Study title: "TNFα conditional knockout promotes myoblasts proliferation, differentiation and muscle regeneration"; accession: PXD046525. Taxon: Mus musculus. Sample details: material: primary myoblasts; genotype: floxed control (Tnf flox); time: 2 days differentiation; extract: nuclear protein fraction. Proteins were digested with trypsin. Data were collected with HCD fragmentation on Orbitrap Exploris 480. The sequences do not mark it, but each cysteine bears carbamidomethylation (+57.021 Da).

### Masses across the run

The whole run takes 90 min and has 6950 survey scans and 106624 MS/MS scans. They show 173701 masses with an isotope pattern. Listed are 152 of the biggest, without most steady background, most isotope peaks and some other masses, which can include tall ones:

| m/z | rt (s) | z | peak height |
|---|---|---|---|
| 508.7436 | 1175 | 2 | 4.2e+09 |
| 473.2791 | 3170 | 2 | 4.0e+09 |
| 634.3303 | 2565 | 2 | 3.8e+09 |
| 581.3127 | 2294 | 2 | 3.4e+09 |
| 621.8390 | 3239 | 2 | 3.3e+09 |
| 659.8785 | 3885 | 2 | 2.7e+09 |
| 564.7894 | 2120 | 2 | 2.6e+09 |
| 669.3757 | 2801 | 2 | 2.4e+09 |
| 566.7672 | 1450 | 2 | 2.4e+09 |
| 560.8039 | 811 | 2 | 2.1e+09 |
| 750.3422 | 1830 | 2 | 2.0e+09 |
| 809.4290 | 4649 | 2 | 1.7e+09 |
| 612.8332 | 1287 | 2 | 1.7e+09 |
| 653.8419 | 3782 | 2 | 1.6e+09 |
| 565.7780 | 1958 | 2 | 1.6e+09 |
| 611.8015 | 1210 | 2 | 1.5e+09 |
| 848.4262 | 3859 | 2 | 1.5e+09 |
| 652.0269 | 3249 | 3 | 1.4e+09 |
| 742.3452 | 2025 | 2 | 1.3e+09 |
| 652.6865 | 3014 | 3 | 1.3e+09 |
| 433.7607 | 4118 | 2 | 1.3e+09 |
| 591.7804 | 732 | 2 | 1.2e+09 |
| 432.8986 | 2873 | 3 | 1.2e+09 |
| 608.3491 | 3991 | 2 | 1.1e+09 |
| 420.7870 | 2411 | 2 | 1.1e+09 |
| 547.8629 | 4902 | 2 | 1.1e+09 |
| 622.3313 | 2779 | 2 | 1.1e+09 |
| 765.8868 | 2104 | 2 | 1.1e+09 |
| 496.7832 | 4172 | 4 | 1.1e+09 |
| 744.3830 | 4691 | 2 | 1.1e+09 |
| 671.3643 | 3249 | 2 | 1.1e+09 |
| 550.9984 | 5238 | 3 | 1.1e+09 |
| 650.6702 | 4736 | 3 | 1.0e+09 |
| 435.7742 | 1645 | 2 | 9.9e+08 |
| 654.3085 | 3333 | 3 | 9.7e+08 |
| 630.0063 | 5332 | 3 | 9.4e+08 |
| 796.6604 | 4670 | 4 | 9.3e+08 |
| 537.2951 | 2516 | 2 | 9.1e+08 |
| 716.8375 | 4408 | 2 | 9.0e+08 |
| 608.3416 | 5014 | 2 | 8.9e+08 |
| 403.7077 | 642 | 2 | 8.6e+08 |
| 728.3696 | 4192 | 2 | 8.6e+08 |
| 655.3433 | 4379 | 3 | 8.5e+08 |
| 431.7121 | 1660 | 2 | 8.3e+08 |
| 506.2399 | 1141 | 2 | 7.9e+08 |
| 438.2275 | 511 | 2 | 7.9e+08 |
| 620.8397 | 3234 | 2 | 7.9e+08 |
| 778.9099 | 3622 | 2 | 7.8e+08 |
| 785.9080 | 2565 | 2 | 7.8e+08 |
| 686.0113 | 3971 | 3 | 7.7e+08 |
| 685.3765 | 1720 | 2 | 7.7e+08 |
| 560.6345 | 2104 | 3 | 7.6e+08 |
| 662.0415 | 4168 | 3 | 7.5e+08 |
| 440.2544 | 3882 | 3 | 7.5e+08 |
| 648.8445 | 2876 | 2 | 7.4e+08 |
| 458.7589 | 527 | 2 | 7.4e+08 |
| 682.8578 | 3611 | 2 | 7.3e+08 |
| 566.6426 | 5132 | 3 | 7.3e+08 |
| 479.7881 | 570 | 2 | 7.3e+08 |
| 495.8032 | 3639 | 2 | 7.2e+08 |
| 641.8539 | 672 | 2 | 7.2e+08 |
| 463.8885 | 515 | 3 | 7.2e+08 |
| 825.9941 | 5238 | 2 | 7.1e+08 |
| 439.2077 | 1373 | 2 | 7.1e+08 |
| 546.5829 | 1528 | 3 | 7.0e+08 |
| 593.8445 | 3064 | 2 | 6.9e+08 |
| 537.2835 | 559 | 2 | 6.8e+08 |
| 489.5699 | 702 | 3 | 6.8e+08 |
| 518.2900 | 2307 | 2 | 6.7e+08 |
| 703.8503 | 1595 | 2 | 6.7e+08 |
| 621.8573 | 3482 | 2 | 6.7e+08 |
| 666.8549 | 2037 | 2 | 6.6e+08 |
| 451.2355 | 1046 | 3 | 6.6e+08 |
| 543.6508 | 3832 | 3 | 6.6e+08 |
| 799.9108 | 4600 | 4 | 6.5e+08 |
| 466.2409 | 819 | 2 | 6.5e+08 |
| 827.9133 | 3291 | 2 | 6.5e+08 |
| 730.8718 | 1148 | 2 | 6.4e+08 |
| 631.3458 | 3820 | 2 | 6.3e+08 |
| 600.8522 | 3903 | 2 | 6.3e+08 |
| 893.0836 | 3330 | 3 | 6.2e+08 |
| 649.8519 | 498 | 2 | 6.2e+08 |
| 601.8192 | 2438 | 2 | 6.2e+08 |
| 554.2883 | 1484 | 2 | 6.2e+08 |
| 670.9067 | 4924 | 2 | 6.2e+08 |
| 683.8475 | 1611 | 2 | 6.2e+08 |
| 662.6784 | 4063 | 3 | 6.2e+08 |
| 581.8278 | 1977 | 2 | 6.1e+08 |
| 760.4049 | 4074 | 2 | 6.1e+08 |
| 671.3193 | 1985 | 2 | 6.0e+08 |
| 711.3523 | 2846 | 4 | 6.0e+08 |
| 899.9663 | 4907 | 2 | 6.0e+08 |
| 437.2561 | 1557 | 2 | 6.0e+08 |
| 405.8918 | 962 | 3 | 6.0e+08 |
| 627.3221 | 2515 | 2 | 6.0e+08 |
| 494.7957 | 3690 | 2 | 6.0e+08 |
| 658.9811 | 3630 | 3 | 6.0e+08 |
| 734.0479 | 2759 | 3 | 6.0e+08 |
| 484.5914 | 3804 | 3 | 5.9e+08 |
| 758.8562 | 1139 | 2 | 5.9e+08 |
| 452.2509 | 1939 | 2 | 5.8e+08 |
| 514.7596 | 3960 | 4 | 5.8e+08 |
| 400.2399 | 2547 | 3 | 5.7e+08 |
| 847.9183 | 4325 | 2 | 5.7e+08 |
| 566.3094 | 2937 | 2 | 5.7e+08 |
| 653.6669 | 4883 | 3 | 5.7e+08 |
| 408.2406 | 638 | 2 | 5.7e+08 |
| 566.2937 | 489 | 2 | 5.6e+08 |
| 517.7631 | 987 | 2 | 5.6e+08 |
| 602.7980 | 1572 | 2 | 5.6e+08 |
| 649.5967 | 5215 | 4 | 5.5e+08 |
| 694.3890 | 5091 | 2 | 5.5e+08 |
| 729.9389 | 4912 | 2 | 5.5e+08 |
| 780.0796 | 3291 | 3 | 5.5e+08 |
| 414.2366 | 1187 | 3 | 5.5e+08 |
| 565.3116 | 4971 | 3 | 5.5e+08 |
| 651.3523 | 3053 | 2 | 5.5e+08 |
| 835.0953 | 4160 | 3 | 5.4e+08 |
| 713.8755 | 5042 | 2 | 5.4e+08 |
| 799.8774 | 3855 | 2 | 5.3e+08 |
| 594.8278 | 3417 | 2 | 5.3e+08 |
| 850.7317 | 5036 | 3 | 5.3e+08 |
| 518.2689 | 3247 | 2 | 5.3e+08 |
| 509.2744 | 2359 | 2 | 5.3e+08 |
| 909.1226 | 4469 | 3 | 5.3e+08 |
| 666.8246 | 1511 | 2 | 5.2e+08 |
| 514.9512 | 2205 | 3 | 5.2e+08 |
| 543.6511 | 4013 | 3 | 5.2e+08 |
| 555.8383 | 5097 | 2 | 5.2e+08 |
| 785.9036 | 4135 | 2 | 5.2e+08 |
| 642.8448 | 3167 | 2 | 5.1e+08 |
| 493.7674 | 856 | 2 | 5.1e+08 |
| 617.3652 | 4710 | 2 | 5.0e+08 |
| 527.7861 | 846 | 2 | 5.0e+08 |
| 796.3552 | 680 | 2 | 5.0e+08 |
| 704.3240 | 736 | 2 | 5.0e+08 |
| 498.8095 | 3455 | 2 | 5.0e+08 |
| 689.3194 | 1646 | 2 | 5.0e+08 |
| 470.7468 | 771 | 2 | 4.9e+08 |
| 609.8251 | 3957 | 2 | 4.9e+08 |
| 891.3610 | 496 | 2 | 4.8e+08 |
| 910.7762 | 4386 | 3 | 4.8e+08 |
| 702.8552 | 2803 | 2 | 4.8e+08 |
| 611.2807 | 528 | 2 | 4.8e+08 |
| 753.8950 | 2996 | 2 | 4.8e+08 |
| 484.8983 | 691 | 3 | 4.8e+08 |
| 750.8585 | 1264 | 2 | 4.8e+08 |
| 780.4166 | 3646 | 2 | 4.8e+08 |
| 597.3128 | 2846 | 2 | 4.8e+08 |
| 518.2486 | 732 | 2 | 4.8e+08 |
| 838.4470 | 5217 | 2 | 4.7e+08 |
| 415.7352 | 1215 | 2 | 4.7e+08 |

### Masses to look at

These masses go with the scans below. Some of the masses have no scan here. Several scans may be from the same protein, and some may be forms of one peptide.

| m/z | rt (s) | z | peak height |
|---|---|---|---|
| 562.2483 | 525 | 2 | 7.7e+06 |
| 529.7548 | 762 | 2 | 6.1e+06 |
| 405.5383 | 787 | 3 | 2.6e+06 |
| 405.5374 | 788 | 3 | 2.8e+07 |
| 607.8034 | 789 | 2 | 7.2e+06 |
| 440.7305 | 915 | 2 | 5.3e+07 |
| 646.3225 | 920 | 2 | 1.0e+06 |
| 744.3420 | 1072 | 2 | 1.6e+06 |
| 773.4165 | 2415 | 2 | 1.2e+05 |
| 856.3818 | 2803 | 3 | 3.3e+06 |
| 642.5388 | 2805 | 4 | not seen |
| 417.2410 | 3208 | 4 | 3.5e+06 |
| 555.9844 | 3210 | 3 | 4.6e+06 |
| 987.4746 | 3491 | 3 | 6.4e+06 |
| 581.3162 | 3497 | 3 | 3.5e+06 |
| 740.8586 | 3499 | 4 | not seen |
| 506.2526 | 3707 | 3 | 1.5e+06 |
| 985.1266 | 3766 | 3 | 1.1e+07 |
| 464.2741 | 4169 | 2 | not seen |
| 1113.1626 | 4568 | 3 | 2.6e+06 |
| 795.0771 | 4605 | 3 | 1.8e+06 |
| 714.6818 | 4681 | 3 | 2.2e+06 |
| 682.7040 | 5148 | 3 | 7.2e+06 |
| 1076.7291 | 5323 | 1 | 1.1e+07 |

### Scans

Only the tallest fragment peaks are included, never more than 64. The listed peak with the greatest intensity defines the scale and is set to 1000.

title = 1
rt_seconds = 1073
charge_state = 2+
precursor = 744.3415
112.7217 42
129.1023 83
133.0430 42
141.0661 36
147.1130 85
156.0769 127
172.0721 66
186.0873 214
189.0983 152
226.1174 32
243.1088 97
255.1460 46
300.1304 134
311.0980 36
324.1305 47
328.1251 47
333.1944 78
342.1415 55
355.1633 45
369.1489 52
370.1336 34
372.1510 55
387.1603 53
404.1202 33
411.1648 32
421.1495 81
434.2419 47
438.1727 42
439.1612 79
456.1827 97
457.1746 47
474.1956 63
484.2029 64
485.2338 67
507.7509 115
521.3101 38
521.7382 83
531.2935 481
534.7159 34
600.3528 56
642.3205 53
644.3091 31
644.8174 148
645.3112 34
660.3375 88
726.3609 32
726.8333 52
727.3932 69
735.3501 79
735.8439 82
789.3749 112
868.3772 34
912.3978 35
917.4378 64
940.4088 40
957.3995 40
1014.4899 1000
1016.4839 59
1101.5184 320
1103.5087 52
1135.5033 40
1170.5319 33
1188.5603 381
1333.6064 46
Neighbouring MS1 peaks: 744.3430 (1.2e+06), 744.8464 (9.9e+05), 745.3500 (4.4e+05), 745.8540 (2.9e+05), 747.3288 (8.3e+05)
Candidate: GGGQSSPQEEPTWK
Confidence in the match: confident
Source protein: Pre-mRNA-splicing factor CWC22 homolog (Cwc22, Q8C5N3)
Interpreted peaks:
  147.1130 y1
  333.1944 y2
  434.2419 y3
  531.2935 y4
  660.3375 y5
  789.3749 y6
  917.4378 y7
  1014.4899 y8
  507.7509 y8 2+
  1101.5184 y9
  1188.5603 y10
  172.0721 b3
  300.1304 b4
  387.1603 b5
  474.1956 b6
  957.3995 b10
  129.1023 y1-H2O
  642.3205 y5-H2O
  1170.5319 y10-H2O
  369.1489 b5-H2O
  370.1336 b5-NH3
  456.1827 b6-H2O
  457.1746 b6-NH3
  186.0873 internal-GQ
  226.1174 internal-PQ
  243.1088 internal-GGQ
  355.1633 internal-PQE
  484.2029 internal-PQEE

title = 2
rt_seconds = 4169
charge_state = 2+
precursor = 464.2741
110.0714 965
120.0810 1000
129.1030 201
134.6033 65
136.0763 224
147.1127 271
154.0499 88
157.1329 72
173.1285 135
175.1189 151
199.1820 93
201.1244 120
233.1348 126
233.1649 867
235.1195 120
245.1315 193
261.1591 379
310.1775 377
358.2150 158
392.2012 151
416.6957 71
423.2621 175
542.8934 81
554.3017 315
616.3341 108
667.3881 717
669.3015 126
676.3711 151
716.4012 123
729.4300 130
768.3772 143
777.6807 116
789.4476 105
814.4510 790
Candidate: IFIMLYK
Confidence in the match: confident
Source protein: Phospholipase D1 (Pld1, Q9Z280)
Interpreted peaks:
  147.1127 y1
  310.1775 y2
  423.2621 y3
  554.3017 y4
  667.3881 y5
  814.4510 y6
  261.1591 b2
  129.1030 y1-H2O
  233.1649 a2
  245.1315 internal-IM
  358.2150 internal-IML
  392.2012 internal-FIM
  120.0810 imm(F)
  136.0763 imm(Y)

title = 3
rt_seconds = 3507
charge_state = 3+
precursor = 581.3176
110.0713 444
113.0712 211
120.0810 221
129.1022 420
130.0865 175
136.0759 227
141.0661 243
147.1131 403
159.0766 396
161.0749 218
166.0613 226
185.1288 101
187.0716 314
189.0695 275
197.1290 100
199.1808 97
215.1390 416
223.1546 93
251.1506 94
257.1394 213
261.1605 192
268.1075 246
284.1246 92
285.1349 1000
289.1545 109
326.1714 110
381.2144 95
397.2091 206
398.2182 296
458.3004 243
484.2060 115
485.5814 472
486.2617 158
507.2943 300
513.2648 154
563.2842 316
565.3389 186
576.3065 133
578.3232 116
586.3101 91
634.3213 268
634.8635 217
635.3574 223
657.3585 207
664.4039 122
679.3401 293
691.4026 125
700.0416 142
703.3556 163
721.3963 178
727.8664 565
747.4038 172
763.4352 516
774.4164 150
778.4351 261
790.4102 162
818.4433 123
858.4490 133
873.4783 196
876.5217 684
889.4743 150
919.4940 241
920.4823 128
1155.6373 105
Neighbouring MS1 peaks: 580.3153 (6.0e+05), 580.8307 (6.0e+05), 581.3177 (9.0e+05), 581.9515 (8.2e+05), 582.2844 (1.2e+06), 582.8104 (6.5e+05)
Candidate: GESSILEQLKPELGNK
Confidence in the match: fairly confident
Source protein: Phospholipase D1 (Pld1, Q9Z280)
Interpreted peaks:
  147.1131 y1
  657.3585 y6
  1155.6373 y10
  578.3232 y10 2+
  634.8635 y11 2+
  691.4026 y12 2+
  778.4351 y14 2+
  187.0716 b2
  129.1022 y1-H2O
  130.0865 y1-NH3
  159.0766 a2
Looks chimeric with: FHISAFPTLK, charge 2, m/z 580.83; its peaks: b2 285.1349, b3 398.2182, y4 458.3004, b6 703.3556, y7 763.4352, y8 876.5217

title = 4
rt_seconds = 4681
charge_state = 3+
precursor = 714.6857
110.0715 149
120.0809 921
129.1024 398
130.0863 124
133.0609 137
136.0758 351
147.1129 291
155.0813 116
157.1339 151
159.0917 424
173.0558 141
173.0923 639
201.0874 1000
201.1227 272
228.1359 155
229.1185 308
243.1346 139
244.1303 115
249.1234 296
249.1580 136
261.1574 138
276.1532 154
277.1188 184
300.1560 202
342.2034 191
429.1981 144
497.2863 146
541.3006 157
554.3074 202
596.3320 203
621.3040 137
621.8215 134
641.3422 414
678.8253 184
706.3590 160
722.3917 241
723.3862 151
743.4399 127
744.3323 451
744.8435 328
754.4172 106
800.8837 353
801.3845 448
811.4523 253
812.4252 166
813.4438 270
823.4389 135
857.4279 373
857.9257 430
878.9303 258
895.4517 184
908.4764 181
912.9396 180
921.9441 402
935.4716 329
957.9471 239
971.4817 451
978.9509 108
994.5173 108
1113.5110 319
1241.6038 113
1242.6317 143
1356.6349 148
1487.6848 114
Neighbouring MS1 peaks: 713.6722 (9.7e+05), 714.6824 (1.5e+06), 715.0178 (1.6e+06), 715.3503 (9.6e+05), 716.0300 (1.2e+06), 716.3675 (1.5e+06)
Candidate: AEVELIMDKGDEFEFLEK
Confidence in the match: confident
Source protein: E3 ubiquitin/ISG15 ligase TRIM25 (Trim25, Q61510)
Interpreted peaks:
  147.1129 y1
  276.1532 y2
  812.4252 y6
  1113.5110 y9
  1241.6038 y10
  621.3040 y10 2+
  1356.6349 y11
  678.8253 y11 2+
  1487.6848 y12
  744.3323 y12 2+
  800.8837 y13 2+
  857.4279 y14 2+
  921.9441 y15 2+
  971.4817 y16 2+
  201.0874 b2
  300.1560 b3
  429.1981 b4
  129.1024 y1-H2O
  130.0863 y1-NH3
  912.9396 y15-H2O 2+
  173.0923 a2
  173.0558 internal-GD
  201.1227 internal-EV-CO
  229.1185 internal-EV
  243.1346 internal-EL
  244.1303 internal-DK
  249.1234 internal-EF-CO
  277.1188 internal-EF
  342.2034 internal-VEL
  120.0809 imm(F)
  801.3845 y13 2+ M+1
  857.9257 y14 2+ M+1

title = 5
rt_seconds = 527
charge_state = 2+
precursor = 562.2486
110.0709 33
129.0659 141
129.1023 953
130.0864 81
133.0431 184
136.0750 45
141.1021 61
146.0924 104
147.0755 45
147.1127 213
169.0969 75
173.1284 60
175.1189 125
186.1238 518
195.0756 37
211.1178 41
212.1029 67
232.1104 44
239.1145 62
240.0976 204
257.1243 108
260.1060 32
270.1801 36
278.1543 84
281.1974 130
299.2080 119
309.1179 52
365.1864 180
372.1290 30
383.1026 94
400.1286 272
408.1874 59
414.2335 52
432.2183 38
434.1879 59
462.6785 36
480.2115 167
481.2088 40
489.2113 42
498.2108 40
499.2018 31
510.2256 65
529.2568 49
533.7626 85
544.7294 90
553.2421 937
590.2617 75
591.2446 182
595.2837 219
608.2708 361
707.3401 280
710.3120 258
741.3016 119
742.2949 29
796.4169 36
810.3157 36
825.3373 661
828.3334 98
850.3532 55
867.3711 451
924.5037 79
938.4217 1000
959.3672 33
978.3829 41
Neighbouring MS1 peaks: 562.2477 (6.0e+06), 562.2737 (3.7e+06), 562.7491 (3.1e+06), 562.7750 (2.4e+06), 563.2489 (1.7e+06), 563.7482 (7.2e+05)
Candidate: QQCVQDSMK
Confidence in the match: confident
Source protein: E3 ubiquitin/ISG15 ligase TRIM25 (Trim25, Q61510)
Interpreted peaks:
  147.1127 y1
  278.1543 y2
  365.1864 y3
  480.2115 y4
  608.2708 y5
  707.3401 y6
  867.3711 y7
  434.1879 y7 2+
  257.1243 b2
  129.1023 y1-H2O
  130.0864 y1-NH3
  590.2617 y5-H2O
  591.2446 y5-NH3
  489.2113 y8-H2O 2+
  239.1145 b2-H2O
  240.0976 b2-NH3
  400.1286 b3-NH3
  499.2018 b4-NH3
  741.3016 b6-H2O
  828.3334 b7-H2O
  959.3672 b8-H2O
  553.2421 p-H2O 2+
  232.1104 internal-CV-CO
  260.1060 internal-CV
  133.0431 imm(C(cam))
Looks chimeric with: GKLDDYQER, charge 2, m/z 562.27; its peaks: y1 175.1189, b2 186.1238, b3 299.2080, b4 414.2335, y3 432.2183, y4 595.2837, y5 710.3120, y6 825.3373, y7 938.4217

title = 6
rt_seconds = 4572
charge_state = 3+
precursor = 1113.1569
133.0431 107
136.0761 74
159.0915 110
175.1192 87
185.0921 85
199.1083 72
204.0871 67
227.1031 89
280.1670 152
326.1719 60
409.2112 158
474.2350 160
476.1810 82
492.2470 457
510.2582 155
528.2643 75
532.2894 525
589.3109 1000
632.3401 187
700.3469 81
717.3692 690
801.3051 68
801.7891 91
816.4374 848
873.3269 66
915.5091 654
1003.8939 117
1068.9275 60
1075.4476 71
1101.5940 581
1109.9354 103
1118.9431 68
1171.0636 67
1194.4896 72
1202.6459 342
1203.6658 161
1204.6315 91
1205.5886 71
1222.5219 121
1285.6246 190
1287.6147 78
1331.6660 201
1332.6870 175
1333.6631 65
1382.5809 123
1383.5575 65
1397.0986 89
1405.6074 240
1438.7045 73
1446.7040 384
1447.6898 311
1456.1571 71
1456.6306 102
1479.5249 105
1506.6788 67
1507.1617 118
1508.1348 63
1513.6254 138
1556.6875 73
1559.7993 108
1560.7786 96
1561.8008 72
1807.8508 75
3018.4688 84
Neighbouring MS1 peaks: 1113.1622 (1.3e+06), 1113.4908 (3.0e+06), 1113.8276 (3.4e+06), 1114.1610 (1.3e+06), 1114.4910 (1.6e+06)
Candidate: EPVTTPCGHNFCMSCLDETWVVQGPPYR
Confidence in the match: confident
Source protein: E3 ubiquitin/ISG15 ligase TRIM25 (Trim25, Q61510)
Interpreted peaks:
  175.1192 y1
  532.2894 y4
  589.3109 y5
  717.3692 y6
  816.4374 y7
  915.5091 y8
  1101.5940 y9
  1331.6660 y11
  1446.7040 y12
  1559.7993 y13
  1405.6074 y23 2+
  227.1031 b2
  326.1719 b3
  528.2643 b5
  1003.8939 b17 2+
  1118.9431 b19 2+
  700.3469 y6-NH3
  1397.0986 y23-NH3 2+
  409.2112 b4-H2O
  510.2582 b5-H2O
  1383.5575 b12-NH3
  1109.9354 b19-H2O 2+
  199.1083 a2
  476.1810 internal-SCLD
  133.0431 imm(C(cam))
  136.0761 imm(Y)
  159.0915 imm(W)

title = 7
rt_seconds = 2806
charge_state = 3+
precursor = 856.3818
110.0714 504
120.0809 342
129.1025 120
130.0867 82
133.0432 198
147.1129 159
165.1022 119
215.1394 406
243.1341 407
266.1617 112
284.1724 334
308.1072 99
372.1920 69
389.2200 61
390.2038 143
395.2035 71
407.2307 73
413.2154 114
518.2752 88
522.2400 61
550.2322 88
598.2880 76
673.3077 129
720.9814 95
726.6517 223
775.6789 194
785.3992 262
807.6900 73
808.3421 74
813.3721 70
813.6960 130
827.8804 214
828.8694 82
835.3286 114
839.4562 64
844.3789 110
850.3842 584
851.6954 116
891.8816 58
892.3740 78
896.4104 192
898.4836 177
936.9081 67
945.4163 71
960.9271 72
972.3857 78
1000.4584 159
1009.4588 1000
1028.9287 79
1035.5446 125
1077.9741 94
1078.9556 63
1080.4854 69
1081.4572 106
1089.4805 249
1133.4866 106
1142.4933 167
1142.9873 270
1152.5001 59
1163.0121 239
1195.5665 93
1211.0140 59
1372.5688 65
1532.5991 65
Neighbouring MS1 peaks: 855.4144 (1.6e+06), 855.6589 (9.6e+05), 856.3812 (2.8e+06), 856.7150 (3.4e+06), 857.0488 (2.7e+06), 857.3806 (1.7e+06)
Candidate: ELFCPEHGECICHICLVEHK
Confidence in the match: confident
Source protein: E3 ubiquitin/ISG15 ligase TRIM25 (Trim25, Q61510)
Interpreted peaks:
  147.1129 y1
  284.1724 y2
  413.2154 y3
  785.3992 y6
  898.4836 y7
  1035.5446 y8
  518.2752 y8 2+
  1195.5665 y9
  598.2880 y9 2+
  827.8804 y13 2+
  896.4104 y14 2+
  960.9271 y15 2+
  1009.4588 y16 2+
  1089.4805 y17 2+
  726.6517 y17 3+
  1163.0121 y18 2+
  775.6789 y18 3+
  813.3721 y19 3+
  243.1341 b2
  390.2038 b3
  550.2322 b4
  1372.5688 b11
  1532.5991 b12
  835.3286 b13 2+
  891.8816 b14 2+
  1077.9741 b17 2+
  1142.4933 b18 2+
  1211.0140 b19 2+
  129.1025 y1-H2O
  130.0867 y1-NH3
  266.1617 y2-H2O
  395.2035 y3-H2O
  1000.4584 y16-H2O 2+
  372.1920 b3-H2O
  1133.4866 b18-H2O 2+
  215.1394 a2
  522.2400 a4
  850.3842 p-H2O 3+
  308.1072 internal-FC
  110.0714 imm(H)
  120.0809 imm(F)
  133.0432 imm(C(cam))
  1142.9873 b18 2+ M+1

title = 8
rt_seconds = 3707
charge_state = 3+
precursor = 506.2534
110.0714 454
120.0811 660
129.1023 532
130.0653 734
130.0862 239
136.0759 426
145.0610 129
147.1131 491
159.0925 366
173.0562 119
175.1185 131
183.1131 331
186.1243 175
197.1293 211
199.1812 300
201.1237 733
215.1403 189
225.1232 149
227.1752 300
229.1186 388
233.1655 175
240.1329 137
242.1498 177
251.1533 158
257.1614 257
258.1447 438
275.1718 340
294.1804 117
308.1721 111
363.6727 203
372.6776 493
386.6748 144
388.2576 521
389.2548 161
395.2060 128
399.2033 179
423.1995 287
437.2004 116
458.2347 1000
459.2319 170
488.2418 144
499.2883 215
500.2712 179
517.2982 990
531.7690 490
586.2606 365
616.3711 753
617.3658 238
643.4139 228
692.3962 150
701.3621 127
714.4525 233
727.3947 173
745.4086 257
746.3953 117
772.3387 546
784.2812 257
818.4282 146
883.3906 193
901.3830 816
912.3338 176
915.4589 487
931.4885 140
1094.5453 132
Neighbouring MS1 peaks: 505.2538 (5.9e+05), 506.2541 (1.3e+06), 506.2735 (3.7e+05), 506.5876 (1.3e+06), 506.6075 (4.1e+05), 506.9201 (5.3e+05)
Candidate: N(+0.98)GIHYWEVELQK
Confidence in the match: confident
Source protein: E3 ubiquitin/ISG15 ligase TRIM25 (Trim25, Q61510)
Interpreted peaks:
  147.1131 y1
  275.1718 y2
  388.2576 y3
  517.2982 y4
  616.3711 y5
  745.4086 y6
  931.4885 y7
  1094.5453 y8
  701.3621 y11 2+
  173.0562 b2
  423.1995 b4
  586.2606 b5
  772.3387 b6
  386.6748 b6 2+
  901.3830 b7
  129.1023 y1-H2O
  130.0862 y1-NH3
  257.1614 y2-H2O
  499.2883 y4-H2O
  500.2712 y4-NH3
  727.3947 y6-H2O
  145.0610 a2
  258.1447 a3
  395.2060 a4
  201.1237 internal-EV-CO
  229.1186 internal-EV
  242.1498 internal-LQ
  308.1721 internal-GIH
  110.0714 imm(H)
  136.0759 imm(Y)
  159.0925 imm(W)

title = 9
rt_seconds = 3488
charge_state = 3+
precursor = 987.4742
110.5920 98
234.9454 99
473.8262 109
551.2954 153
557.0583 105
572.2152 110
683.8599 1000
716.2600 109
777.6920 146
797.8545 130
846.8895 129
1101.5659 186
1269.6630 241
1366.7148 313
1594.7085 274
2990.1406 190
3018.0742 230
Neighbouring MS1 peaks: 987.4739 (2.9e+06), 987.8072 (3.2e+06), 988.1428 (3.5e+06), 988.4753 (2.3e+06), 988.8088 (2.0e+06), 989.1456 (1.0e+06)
Candidate: MPTFESEETKDVEAPPAPQNSQLTWK
Confidence in the match: tentative
Source protein: Striatin-3 (Strn3, Q9ERG2), if the peptide is right
Interpreted peaks:
  1101.5659 y9
  551.2954 y9 2+
  1269.6630 y11
  1366.7148 y12
  683.8599 y12 2+
  1594.7085 b14
  797.8545 b14 2+

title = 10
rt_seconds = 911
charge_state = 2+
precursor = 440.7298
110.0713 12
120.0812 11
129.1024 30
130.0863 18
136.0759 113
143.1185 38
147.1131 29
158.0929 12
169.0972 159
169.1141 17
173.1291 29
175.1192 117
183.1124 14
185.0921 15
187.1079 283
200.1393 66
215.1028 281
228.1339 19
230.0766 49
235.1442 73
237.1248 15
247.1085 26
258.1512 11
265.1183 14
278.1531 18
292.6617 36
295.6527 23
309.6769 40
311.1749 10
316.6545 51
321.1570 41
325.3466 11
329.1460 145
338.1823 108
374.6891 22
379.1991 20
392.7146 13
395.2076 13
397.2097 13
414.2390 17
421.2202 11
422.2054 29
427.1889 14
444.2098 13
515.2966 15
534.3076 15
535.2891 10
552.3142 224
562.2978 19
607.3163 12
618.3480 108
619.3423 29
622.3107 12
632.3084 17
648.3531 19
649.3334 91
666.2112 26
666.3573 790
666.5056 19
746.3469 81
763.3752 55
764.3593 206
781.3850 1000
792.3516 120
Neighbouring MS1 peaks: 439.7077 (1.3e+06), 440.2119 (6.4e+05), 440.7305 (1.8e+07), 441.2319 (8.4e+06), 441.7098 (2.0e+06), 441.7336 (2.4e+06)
Candidate: VDNLTYR
Confidence in the match: confident
Source protein: Serine/arginine-rich splicing factor 2 (Srsf2, Q62093)
Interpreted peaks:
  175.1192 y1
  338.1823 y2
  552.3142 y4
  666.3573 y5
  781.3850 y6
  215.1028 b2
  329.1460 b3
  158.0929 y1-NH3
  321.1570 y2-NH3
  421.2202 y3-H2O
  422.2054 y3-NH3
  534.3076 y4-H2O
  535.2891 y4-NH3
  648.3531 y5-H2O
  649.3334 y5-NH3
  763.3752 y6-H2O
  764.3593 y6-NH3
  187.1079 a2
  200.1393 internal-NL-CO
  228.1339 internal-NL
  230.0766 internal-DN
  237.1248 internal-TY-CO
  247.1085 internal-TY-H2O
  265.1183 internal-TY
  444.2098 internal-DNLT
  136.0759 imm(Y)

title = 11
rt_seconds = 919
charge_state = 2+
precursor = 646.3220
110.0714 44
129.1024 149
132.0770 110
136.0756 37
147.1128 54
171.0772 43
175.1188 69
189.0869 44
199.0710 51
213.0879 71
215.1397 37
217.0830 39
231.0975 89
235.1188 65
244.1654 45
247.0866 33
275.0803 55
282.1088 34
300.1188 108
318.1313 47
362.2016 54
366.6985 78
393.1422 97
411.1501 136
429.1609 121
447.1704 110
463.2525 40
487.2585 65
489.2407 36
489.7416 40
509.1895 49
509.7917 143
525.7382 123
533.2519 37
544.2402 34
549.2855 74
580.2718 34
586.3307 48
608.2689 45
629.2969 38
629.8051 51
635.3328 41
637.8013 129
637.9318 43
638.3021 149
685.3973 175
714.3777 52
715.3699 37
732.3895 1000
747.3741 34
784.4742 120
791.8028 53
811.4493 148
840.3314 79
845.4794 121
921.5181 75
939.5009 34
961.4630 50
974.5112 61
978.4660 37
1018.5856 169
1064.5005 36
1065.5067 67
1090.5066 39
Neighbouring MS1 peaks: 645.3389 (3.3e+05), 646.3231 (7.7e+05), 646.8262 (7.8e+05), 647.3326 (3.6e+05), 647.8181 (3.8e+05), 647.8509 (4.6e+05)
Candidate: ESTEIPTATSQK
Confidence in the match: confident
Source protein: Ral GTPase activating protein, alpha subunit 1 (Ralgapa1, A0A2I3BRX9)
Interpreted peaks:
  147.1128 y1
  362.2016 y3
  463.2525 y4
  635.3328 y6
  732.3895 y7
  366.6985 y7 2+
  845.4794 y8
  974.5112 y9
  217.0830 b2
  318.1313 b3
  447.1704 b4
  129.1024 y1-H2O
  714.3777 y7-H2O
  715.3699 y7-NH3
  199.0710 b2-H2O
  300.1188 b3-H2O
  429.1609 b4-H2O
  189.0869 a2
  637.8013 p-NH3 2+
  213.0879 internal-TE-H2O
  231.0975 internal-TE
  638.3021 p-NH3 2+ M+1
Looks chimeric with: NCPHVVVGTPGR, charge 2, m/z 646.83; its peaks: y1 175.1188, b2 275.0803, b4 509.1895, y6 586.3307, y7 685.3973, y10 1018.5856

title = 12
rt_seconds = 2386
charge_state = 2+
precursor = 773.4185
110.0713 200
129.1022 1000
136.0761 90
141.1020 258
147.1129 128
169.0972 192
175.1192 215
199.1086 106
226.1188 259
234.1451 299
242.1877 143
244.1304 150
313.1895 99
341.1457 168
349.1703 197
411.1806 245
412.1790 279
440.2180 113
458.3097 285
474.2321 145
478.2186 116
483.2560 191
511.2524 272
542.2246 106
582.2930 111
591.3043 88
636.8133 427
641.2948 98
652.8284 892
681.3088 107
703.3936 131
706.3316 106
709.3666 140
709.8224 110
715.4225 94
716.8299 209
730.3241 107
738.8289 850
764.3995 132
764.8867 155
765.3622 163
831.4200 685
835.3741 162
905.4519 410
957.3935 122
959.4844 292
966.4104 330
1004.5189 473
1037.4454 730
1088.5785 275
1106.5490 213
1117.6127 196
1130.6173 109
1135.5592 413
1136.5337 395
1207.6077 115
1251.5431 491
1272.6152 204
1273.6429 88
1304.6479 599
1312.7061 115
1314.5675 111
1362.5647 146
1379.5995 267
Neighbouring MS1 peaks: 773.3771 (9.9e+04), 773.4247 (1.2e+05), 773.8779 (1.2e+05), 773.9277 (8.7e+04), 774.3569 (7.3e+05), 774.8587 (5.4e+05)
Candidate: KLPTFGAPGQSLDSK
Confidence in the match: confident
Source protein: E3 ubiquitin/ISG15 ligase TRIM25 (Trim25, Q61510)
Interpreted peaks:
  147.1129 y1
  234.1451 y2
  349.1703 y3
  831.4200 y8
  959.4844 y10
  1106.5490 y11
  1207.6077 y12
  1304.6479 y13
  652.8284 y13 2+
  709.3666 y14 2+
  242.1877 b2
  715.4225 b7
  1312.7061 b13
  129.1022 y1-H2O
  764.3995 p-H2O 2+
  226.1188 internal-GAP
  474.2321 internal-PTFGA
  483.2560 internal-PGQSL

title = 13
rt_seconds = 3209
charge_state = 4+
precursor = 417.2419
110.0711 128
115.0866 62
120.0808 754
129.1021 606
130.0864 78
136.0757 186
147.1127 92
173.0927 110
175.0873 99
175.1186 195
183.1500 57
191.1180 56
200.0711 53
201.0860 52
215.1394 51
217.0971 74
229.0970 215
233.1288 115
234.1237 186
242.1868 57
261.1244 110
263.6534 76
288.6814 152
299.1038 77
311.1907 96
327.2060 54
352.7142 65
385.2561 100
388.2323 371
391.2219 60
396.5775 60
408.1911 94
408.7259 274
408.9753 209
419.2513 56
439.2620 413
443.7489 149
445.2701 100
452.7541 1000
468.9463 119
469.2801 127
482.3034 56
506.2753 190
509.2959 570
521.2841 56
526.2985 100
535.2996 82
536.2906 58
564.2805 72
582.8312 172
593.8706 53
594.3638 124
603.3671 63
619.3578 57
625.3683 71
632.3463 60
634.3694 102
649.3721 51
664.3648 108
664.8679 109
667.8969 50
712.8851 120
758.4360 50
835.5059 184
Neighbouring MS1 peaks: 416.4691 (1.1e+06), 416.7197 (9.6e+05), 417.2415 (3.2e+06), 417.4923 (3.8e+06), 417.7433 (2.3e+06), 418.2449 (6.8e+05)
Candidate: NFAEQLKPLVHLEK
Confidence in the match: fairly confident
Source protein: Mediator of RNA polymerase II transcription subunit 18 (Med18, Q9CZ82)
Interpreted peaks:
  147.1127 y1
  526.2985 y4
  263.6534 y4 2+
  625.3683 y5
  835.5059 y7
  482.3034 y8 2+
  445.2701 y11 3+
  468.9463 y12 3+
  129.1021 y1-H2O
  130.0864 y1-NH3
  593.8706 y10-H2O 2+
  594.3638 y10-NH3 2+
  234.1237 a2
  110.0711 imm(H)
  120.0808 imm(F)
  469.2801 y12 3+ M+1

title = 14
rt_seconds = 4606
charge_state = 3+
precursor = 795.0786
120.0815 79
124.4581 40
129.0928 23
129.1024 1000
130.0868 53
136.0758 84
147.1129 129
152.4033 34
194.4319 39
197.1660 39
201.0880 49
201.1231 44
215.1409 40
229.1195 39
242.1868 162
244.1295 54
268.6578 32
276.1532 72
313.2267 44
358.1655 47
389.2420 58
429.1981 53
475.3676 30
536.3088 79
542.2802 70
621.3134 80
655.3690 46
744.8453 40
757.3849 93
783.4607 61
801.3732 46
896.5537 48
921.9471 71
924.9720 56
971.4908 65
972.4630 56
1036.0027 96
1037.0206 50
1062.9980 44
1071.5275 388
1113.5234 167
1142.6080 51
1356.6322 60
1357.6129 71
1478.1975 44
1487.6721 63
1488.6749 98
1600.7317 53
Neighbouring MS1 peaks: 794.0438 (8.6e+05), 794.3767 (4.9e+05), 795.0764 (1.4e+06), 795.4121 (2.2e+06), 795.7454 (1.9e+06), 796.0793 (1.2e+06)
Compared with scan 4, this peptide measures about 241.18 Da heavier. The peaks in common include that scan's y1, y2, y9, y10 2+, y11, y12, y15 2+ and y16 2+.
Candidate: LKAEVELIMDKGDEFEFLEK
Confidence in the match: confident
Source protein: E3 ubiquitin/ISG15 ligase TRIM25 (Trim25, Q61510)
Interpreted peaks:
  147.1129 y1
  276.1532 y2
  389.2420 y3
  536.3088 y4
  268.6578 y4 2+
  1113.5234 y9
  621.3134 y10 2+
  1356.6322 y11
  1487.6721 y12
  1600.7317 y13
  921.9471 y15 2+
  971.4908 y16 2+
  1036.0027 y17 2+
  1071.5275 y18 2+
  757.3849 y19 3+
  242.1868 b2
  313.2267 b3
  783.4607 b7
  896.5537 b8
  1142.6080 b10
  129.1024 y1-H2O
  130.0868 y1-NH3
  1062.9980 y18-NH3 2+
  655.3690 b12-H2O 2+
  201.0880 internal-AE
  201.1231 internal-EV-CO
  229.1195 internal-EV
  244.1295 internal-DK
  429.1981 internal-AEVE
  120.0815 imm(F)
  1488.6749 y12 M+1

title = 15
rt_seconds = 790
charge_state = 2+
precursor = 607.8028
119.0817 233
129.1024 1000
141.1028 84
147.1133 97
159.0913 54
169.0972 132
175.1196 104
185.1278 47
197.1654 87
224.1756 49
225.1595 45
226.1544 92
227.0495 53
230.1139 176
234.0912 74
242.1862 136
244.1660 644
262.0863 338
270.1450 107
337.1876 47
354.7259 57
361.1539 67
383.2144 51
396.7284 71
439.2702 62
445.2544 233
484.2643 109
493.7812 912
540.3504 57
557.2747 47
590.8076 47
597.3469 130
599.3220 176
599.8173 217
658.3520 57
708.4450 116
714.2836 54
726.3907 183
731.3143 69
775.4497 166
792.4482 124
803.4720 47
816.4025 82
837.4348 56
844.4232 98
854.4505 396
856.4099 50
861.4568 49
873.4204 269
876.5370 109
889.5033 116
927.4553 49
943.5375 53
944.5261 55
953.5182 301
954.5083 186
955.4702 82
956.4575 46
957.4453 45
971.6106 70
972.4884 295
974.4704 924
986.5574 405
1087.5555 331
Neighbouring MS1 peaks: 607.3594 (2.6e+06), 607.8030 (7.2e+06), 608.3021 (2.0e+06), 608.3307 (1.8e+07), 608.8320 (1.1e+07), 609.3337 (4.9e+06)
Candidate: TCVQEITAHR
Confidence in the match: confident
Source protein: Striatin-3 (Strn3, Q9ERG2) (or a close relative)
Interpreted peaks:
  175.1196 y1
  383.2144 y3
  484.2643 y4
  597.3469 y5
  726.3907 y6
  854.4505 y7
  953.5182 y8
  557.2747 y9 2+
  262.0863 b2
  361.1539 b3
  234.0912 a2

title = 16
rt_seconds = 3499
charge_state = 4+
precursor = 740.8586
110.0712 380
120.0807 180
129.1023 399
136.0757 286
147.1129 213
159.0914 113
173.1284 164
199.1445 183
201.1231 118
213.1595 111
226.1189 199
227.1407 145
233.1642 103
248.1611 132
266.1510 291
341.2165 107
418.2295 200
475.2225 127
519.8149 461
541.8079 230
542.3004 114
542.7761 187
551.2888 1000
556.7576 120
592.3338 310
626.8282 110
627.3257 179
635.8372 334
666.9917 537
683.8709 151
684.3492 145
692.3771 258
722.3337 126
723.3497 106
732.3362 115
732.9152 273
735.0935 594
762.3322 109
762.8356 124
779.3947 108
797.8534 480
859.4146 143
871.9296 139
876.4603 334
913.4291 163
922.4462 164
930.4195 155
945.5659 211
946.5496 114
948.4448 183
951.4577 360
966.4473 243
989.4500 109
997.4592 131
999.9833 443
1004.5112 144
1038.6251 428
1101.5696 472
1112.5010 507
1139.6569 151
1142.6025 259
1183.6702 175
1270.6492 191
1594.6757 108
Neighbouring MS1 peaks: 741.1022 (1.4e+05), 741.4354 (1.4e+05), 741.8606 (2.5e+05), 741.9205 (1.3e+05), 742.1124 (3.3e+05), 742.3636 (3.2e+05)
Candidate: MPTFESEETKDVEAPPAPQNSQLTWK
Confidence in the match: tentative
Source protein: Striatin-3 (Strn3, Q9ERG2), if the peptide is right
Interpreted peaks:
  147.1129 y1
  876.4603 y7
  1004.5112 y8
  1101.5696 y9
  551.2888 y9 2+
  683.8709 y12 2+
  762.3322 b13 2+
  1594.6757 b14
  797.8534 b14 2+
  930.4195 b17 2+
  129.1023 y1-H2O
  542.7761 y9-NH3 2+
  626.8282 y11-NH3 2+
  266.1510 internal-APP
  475.2225 internal-PTFE
  120.0807 imm(F)
  159.0914 imm(W)
  762.8356 b13 2+ M+1

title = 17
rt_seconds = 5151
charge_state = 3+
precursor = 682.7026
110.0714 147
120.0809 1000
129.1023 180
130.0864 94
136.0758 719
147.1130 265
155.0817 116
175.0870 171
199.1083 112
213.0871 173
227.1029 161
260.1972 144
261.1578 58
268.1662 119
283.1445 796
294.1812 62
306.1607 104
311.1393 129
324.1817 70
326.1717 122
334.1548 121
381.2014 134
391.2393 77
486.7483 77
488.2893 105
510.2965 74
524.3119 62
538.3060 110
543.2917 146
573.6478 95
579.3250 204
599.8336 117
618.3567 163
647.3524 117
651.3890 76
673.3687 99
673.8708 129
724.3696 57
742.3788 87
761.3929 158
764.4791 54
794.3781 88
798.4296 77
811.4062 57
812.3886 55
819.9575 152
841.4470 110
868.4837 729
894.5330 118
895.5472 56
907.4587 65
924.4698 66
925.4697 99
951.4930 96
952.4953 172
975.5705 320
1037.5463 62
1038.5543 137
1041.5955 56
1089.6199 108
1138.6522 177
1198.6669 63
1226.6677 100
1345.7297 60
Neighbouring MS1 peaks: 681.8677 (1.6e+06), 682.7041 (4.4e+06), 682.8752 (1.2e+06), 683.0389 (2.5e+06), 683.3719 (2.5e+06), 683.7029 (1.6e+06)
Candidate: FYPGLLEHNPNLLFMLK
Confidence in the match: confident
Source protein: Ran-binding protein 10 (Ranbp10, Q6VN19)
Interpreted peaks:
  147.1130 y1
  260.1972 y2
  391.2393 y3
  538.3060 y4
  651.3890 y5
  764.4791 y6
  975.5705 y8
  488.2893 y8 2+
  1089.6199 y9
  1226.6677 y10
  819.9575 y14 2+
  868.4837 y15 2+
  579.3250 y15 3+
  311.1393 b2
  129.1023 y1-H2O
  130.0864 y1-NH3
  673.3687 b6-H2O
  283.1445 a2
  155.0817 internal-PG
  261.1578 internal-LF
  268.1662 internal-PGL
  510.2965 internal-PGLLE
  647.3524 internal-PGLLEH
  110.0714 imm(H)
  120.0809 imm(F)
  136.0758 imm(Y)

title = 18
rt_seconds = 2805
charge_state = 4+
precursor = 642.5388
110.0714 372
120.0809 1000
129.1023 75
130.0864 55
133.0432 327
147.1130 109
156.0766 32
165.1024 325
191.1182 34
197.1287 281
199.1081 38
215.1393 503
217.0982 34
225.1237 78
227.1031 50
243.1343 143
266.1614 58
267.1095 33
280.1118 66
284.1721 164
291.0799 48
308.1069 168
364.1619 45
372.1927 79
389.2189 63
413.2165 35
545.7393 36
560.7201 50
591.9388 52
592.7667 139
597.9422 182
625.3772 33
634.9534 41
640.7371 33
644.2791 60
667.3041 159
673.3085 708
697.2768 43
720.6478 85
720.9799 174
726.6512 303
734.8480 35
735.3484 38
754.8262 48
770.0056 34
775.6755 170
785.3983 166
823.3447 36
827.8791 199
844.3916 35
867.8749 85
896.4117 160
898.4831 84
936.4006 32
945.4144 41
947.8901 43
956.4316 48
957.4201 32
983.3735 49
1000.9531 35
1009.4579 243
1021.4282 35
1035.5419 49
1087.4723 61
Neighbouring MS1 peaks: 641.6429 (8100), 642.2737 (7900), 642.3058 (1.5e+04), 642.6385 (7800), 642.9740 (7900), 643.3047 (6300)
Same neutral mass as scan 7, in a different charge state and at about the same time. The peaks in common include that scan's y6, y7, y8, y13 2+, y14 2+, y16 2+, y17 3+ and y18 3+.
Candidate: ELFCPEHGECICHICLVEHK
Confidence in the match: confident
Source protein: E3 ubiquitin/ISG15 ligase TRIM25 (Trim25, Q61510)
Interpreted peaks:
  147.1130 y1
  284.1721 y2
  413.2165 y3
  785.3983 y6
  898.4831 y7
  1035.5419 y8
  734.8480 y11 2+
  827.8791 y13 2+
  896.4117 y14 2+
  597.9422 y14 3+
  1009.4579 y16 2+
  673.3085 y16 3+
  726.6512 y17 3+
  775.6755 y18 3+
  243.1343 b2
  129.1023 y1-H2O
  130.0864 y1-NH3
  266.1614 y2-H2O
  1000.9531 y16-NH3 2+
  225.1237 b2-H2O
  372.1927 b3-H2O
  215.1393 a2
  199.1081 internal-PE-CO
  227.1031 internal-PE
  267.1095 internal-EH
  280.1118 internal-FC-CO
  308.1069 internal-FC
  364.1619 internal-PEH
  110.0714 imm(H)
  120.0809 imm(F)
  133.0432 imm(C(cam))
  735.3484 y11 2+ M+1

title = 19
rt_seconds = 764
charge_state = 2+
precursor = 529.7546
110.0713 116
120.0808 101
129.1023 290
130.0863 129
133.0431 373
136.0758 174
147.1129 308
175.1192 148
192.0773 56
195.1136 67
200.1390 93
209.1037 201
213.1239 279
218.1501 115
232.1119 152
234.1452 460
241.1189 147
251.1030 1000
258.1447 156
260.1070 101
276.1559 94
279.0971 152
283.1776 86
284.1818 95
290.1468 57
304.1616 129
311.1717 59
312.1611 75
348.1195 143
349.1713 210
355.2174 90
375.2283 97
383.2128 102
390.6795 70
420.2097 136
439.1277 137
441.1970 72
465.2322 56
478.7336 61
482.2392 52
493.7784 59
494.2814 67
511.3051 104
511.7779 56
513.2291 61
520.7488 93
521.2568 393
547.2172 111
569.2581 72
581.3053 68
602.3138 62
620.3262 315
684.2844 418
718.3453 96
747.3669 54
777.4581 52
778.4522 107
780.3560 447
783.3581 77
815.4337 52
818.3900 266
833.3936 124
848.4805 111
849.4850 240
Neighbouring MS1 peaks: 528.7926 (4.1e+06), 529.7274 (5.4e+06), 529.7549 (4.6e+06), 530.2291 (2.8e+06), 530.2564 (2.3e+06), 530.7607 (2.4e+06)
Candidate: (-17.03)-QSEQLDVEK
Confidence in the match: fairly confident
Source protein: GRIP and coiled-coil domain-containing protein 2 (Gcc2, Q8CHG3)
Interpreted peaks:
  147.1129 y1
  276.1559 y2
  375.2283 y3
  569.2581 b5
  684.2844 b6
  783.3581 b7
  129.1023 y1-H2O
  130.0863 y1-NH3
  258.1447 y2-H2O
  465.2322 y8-H2O 2+
  520.7488 p-H2O 2+

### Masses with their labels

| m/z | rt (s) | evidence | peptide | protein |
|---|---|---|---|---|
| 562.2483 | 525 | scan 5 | QQCVQDSMK | Trim25 |
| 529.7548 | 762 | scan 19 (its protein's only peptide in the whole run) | (-17.03)-QSEQLDVEK | Gcc2 (rests on one peptide) |
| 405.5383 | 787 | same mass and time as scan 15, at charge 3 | TCVQEITAHR | Strn3 (or a close relative) |
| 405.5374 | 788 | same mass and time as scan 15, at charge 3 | TCVQEITAHR | Strn3 (or a close relative) |
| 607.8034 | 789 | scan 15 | TCVQEITAHR | Strn3 (or a close relative) |
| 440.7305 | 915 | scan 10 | VDNLTYR | Srsf2 |
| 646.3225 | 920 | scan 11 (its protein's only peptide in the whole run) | ESTEIPTATSQK | Ralgapa1 (rests on one peptide) |
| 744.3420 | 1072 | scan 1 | GGGQSSPQEEPTWK | Cwc22 |
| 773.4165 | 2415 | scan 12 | KLPTFGAPGQSLDSK | Trim25 |
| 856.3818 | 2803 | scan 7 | ELFCPEHGECICHICLVEHK | Trim25 |
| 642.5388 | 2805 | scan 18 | ELFCPEHGECICHICLVEHK | Trim25 |
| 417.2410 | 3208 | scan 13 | NFAEQLKPLVHLEK | Med18 |
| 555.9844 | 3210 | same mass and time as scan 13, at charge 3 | NFAEQLKPLVHLEK | Med18 |
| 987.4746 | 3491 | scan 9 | MPTFESEETKDVEAPPAPQNSQLTWK (uncertain) | Strn3, if the peptide is right |
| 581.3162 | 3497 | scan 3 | GESSILEQLKPELGNK | Pld1 |
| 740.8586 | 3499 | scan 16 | MPTFESEETKDVEAPPAPQNSQLTWK (uncertain) | Strn3, if the peptide is right |
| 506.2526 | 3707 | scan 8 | N(+0.98)GIHYWEVELQK | Trim25 |
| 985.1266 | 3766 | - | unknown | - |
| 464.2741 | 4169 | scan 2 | IFIMLYK | Pld1 |
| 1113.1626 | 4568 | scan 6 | EPVTTPCGHNFCMSCLDETWVVQGPPYR | Trim25 |
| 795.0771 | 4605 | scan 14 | LKAEVELIMDKGDEFEFLEK | Trim25 |
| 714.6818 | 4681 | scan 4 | AEVELIMDKGDEFEFLEK | Trim25 |
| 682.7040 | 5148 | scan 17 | FYPGLLEHNPNLLFMLK | Ranbp10 |
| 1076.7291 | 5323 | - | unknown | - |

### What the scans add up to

- Scans 2 and 3: 2 peptides of Phospholipase D1 (Pld1, Q9Z280). These scans cover residues 415-421 and 853-868 of its 1074 residues.
- Scans 4, 5, 6, 7, 8, 12, 14 and 18: 7 peptides of E3 ubiquitin/ISG15 ligase TRIM25 (Trim25, Q61510). These scans cover residues 22-49, 164-183, 226-234, 290-309, 407-421 and 514-525 of its 634 residues.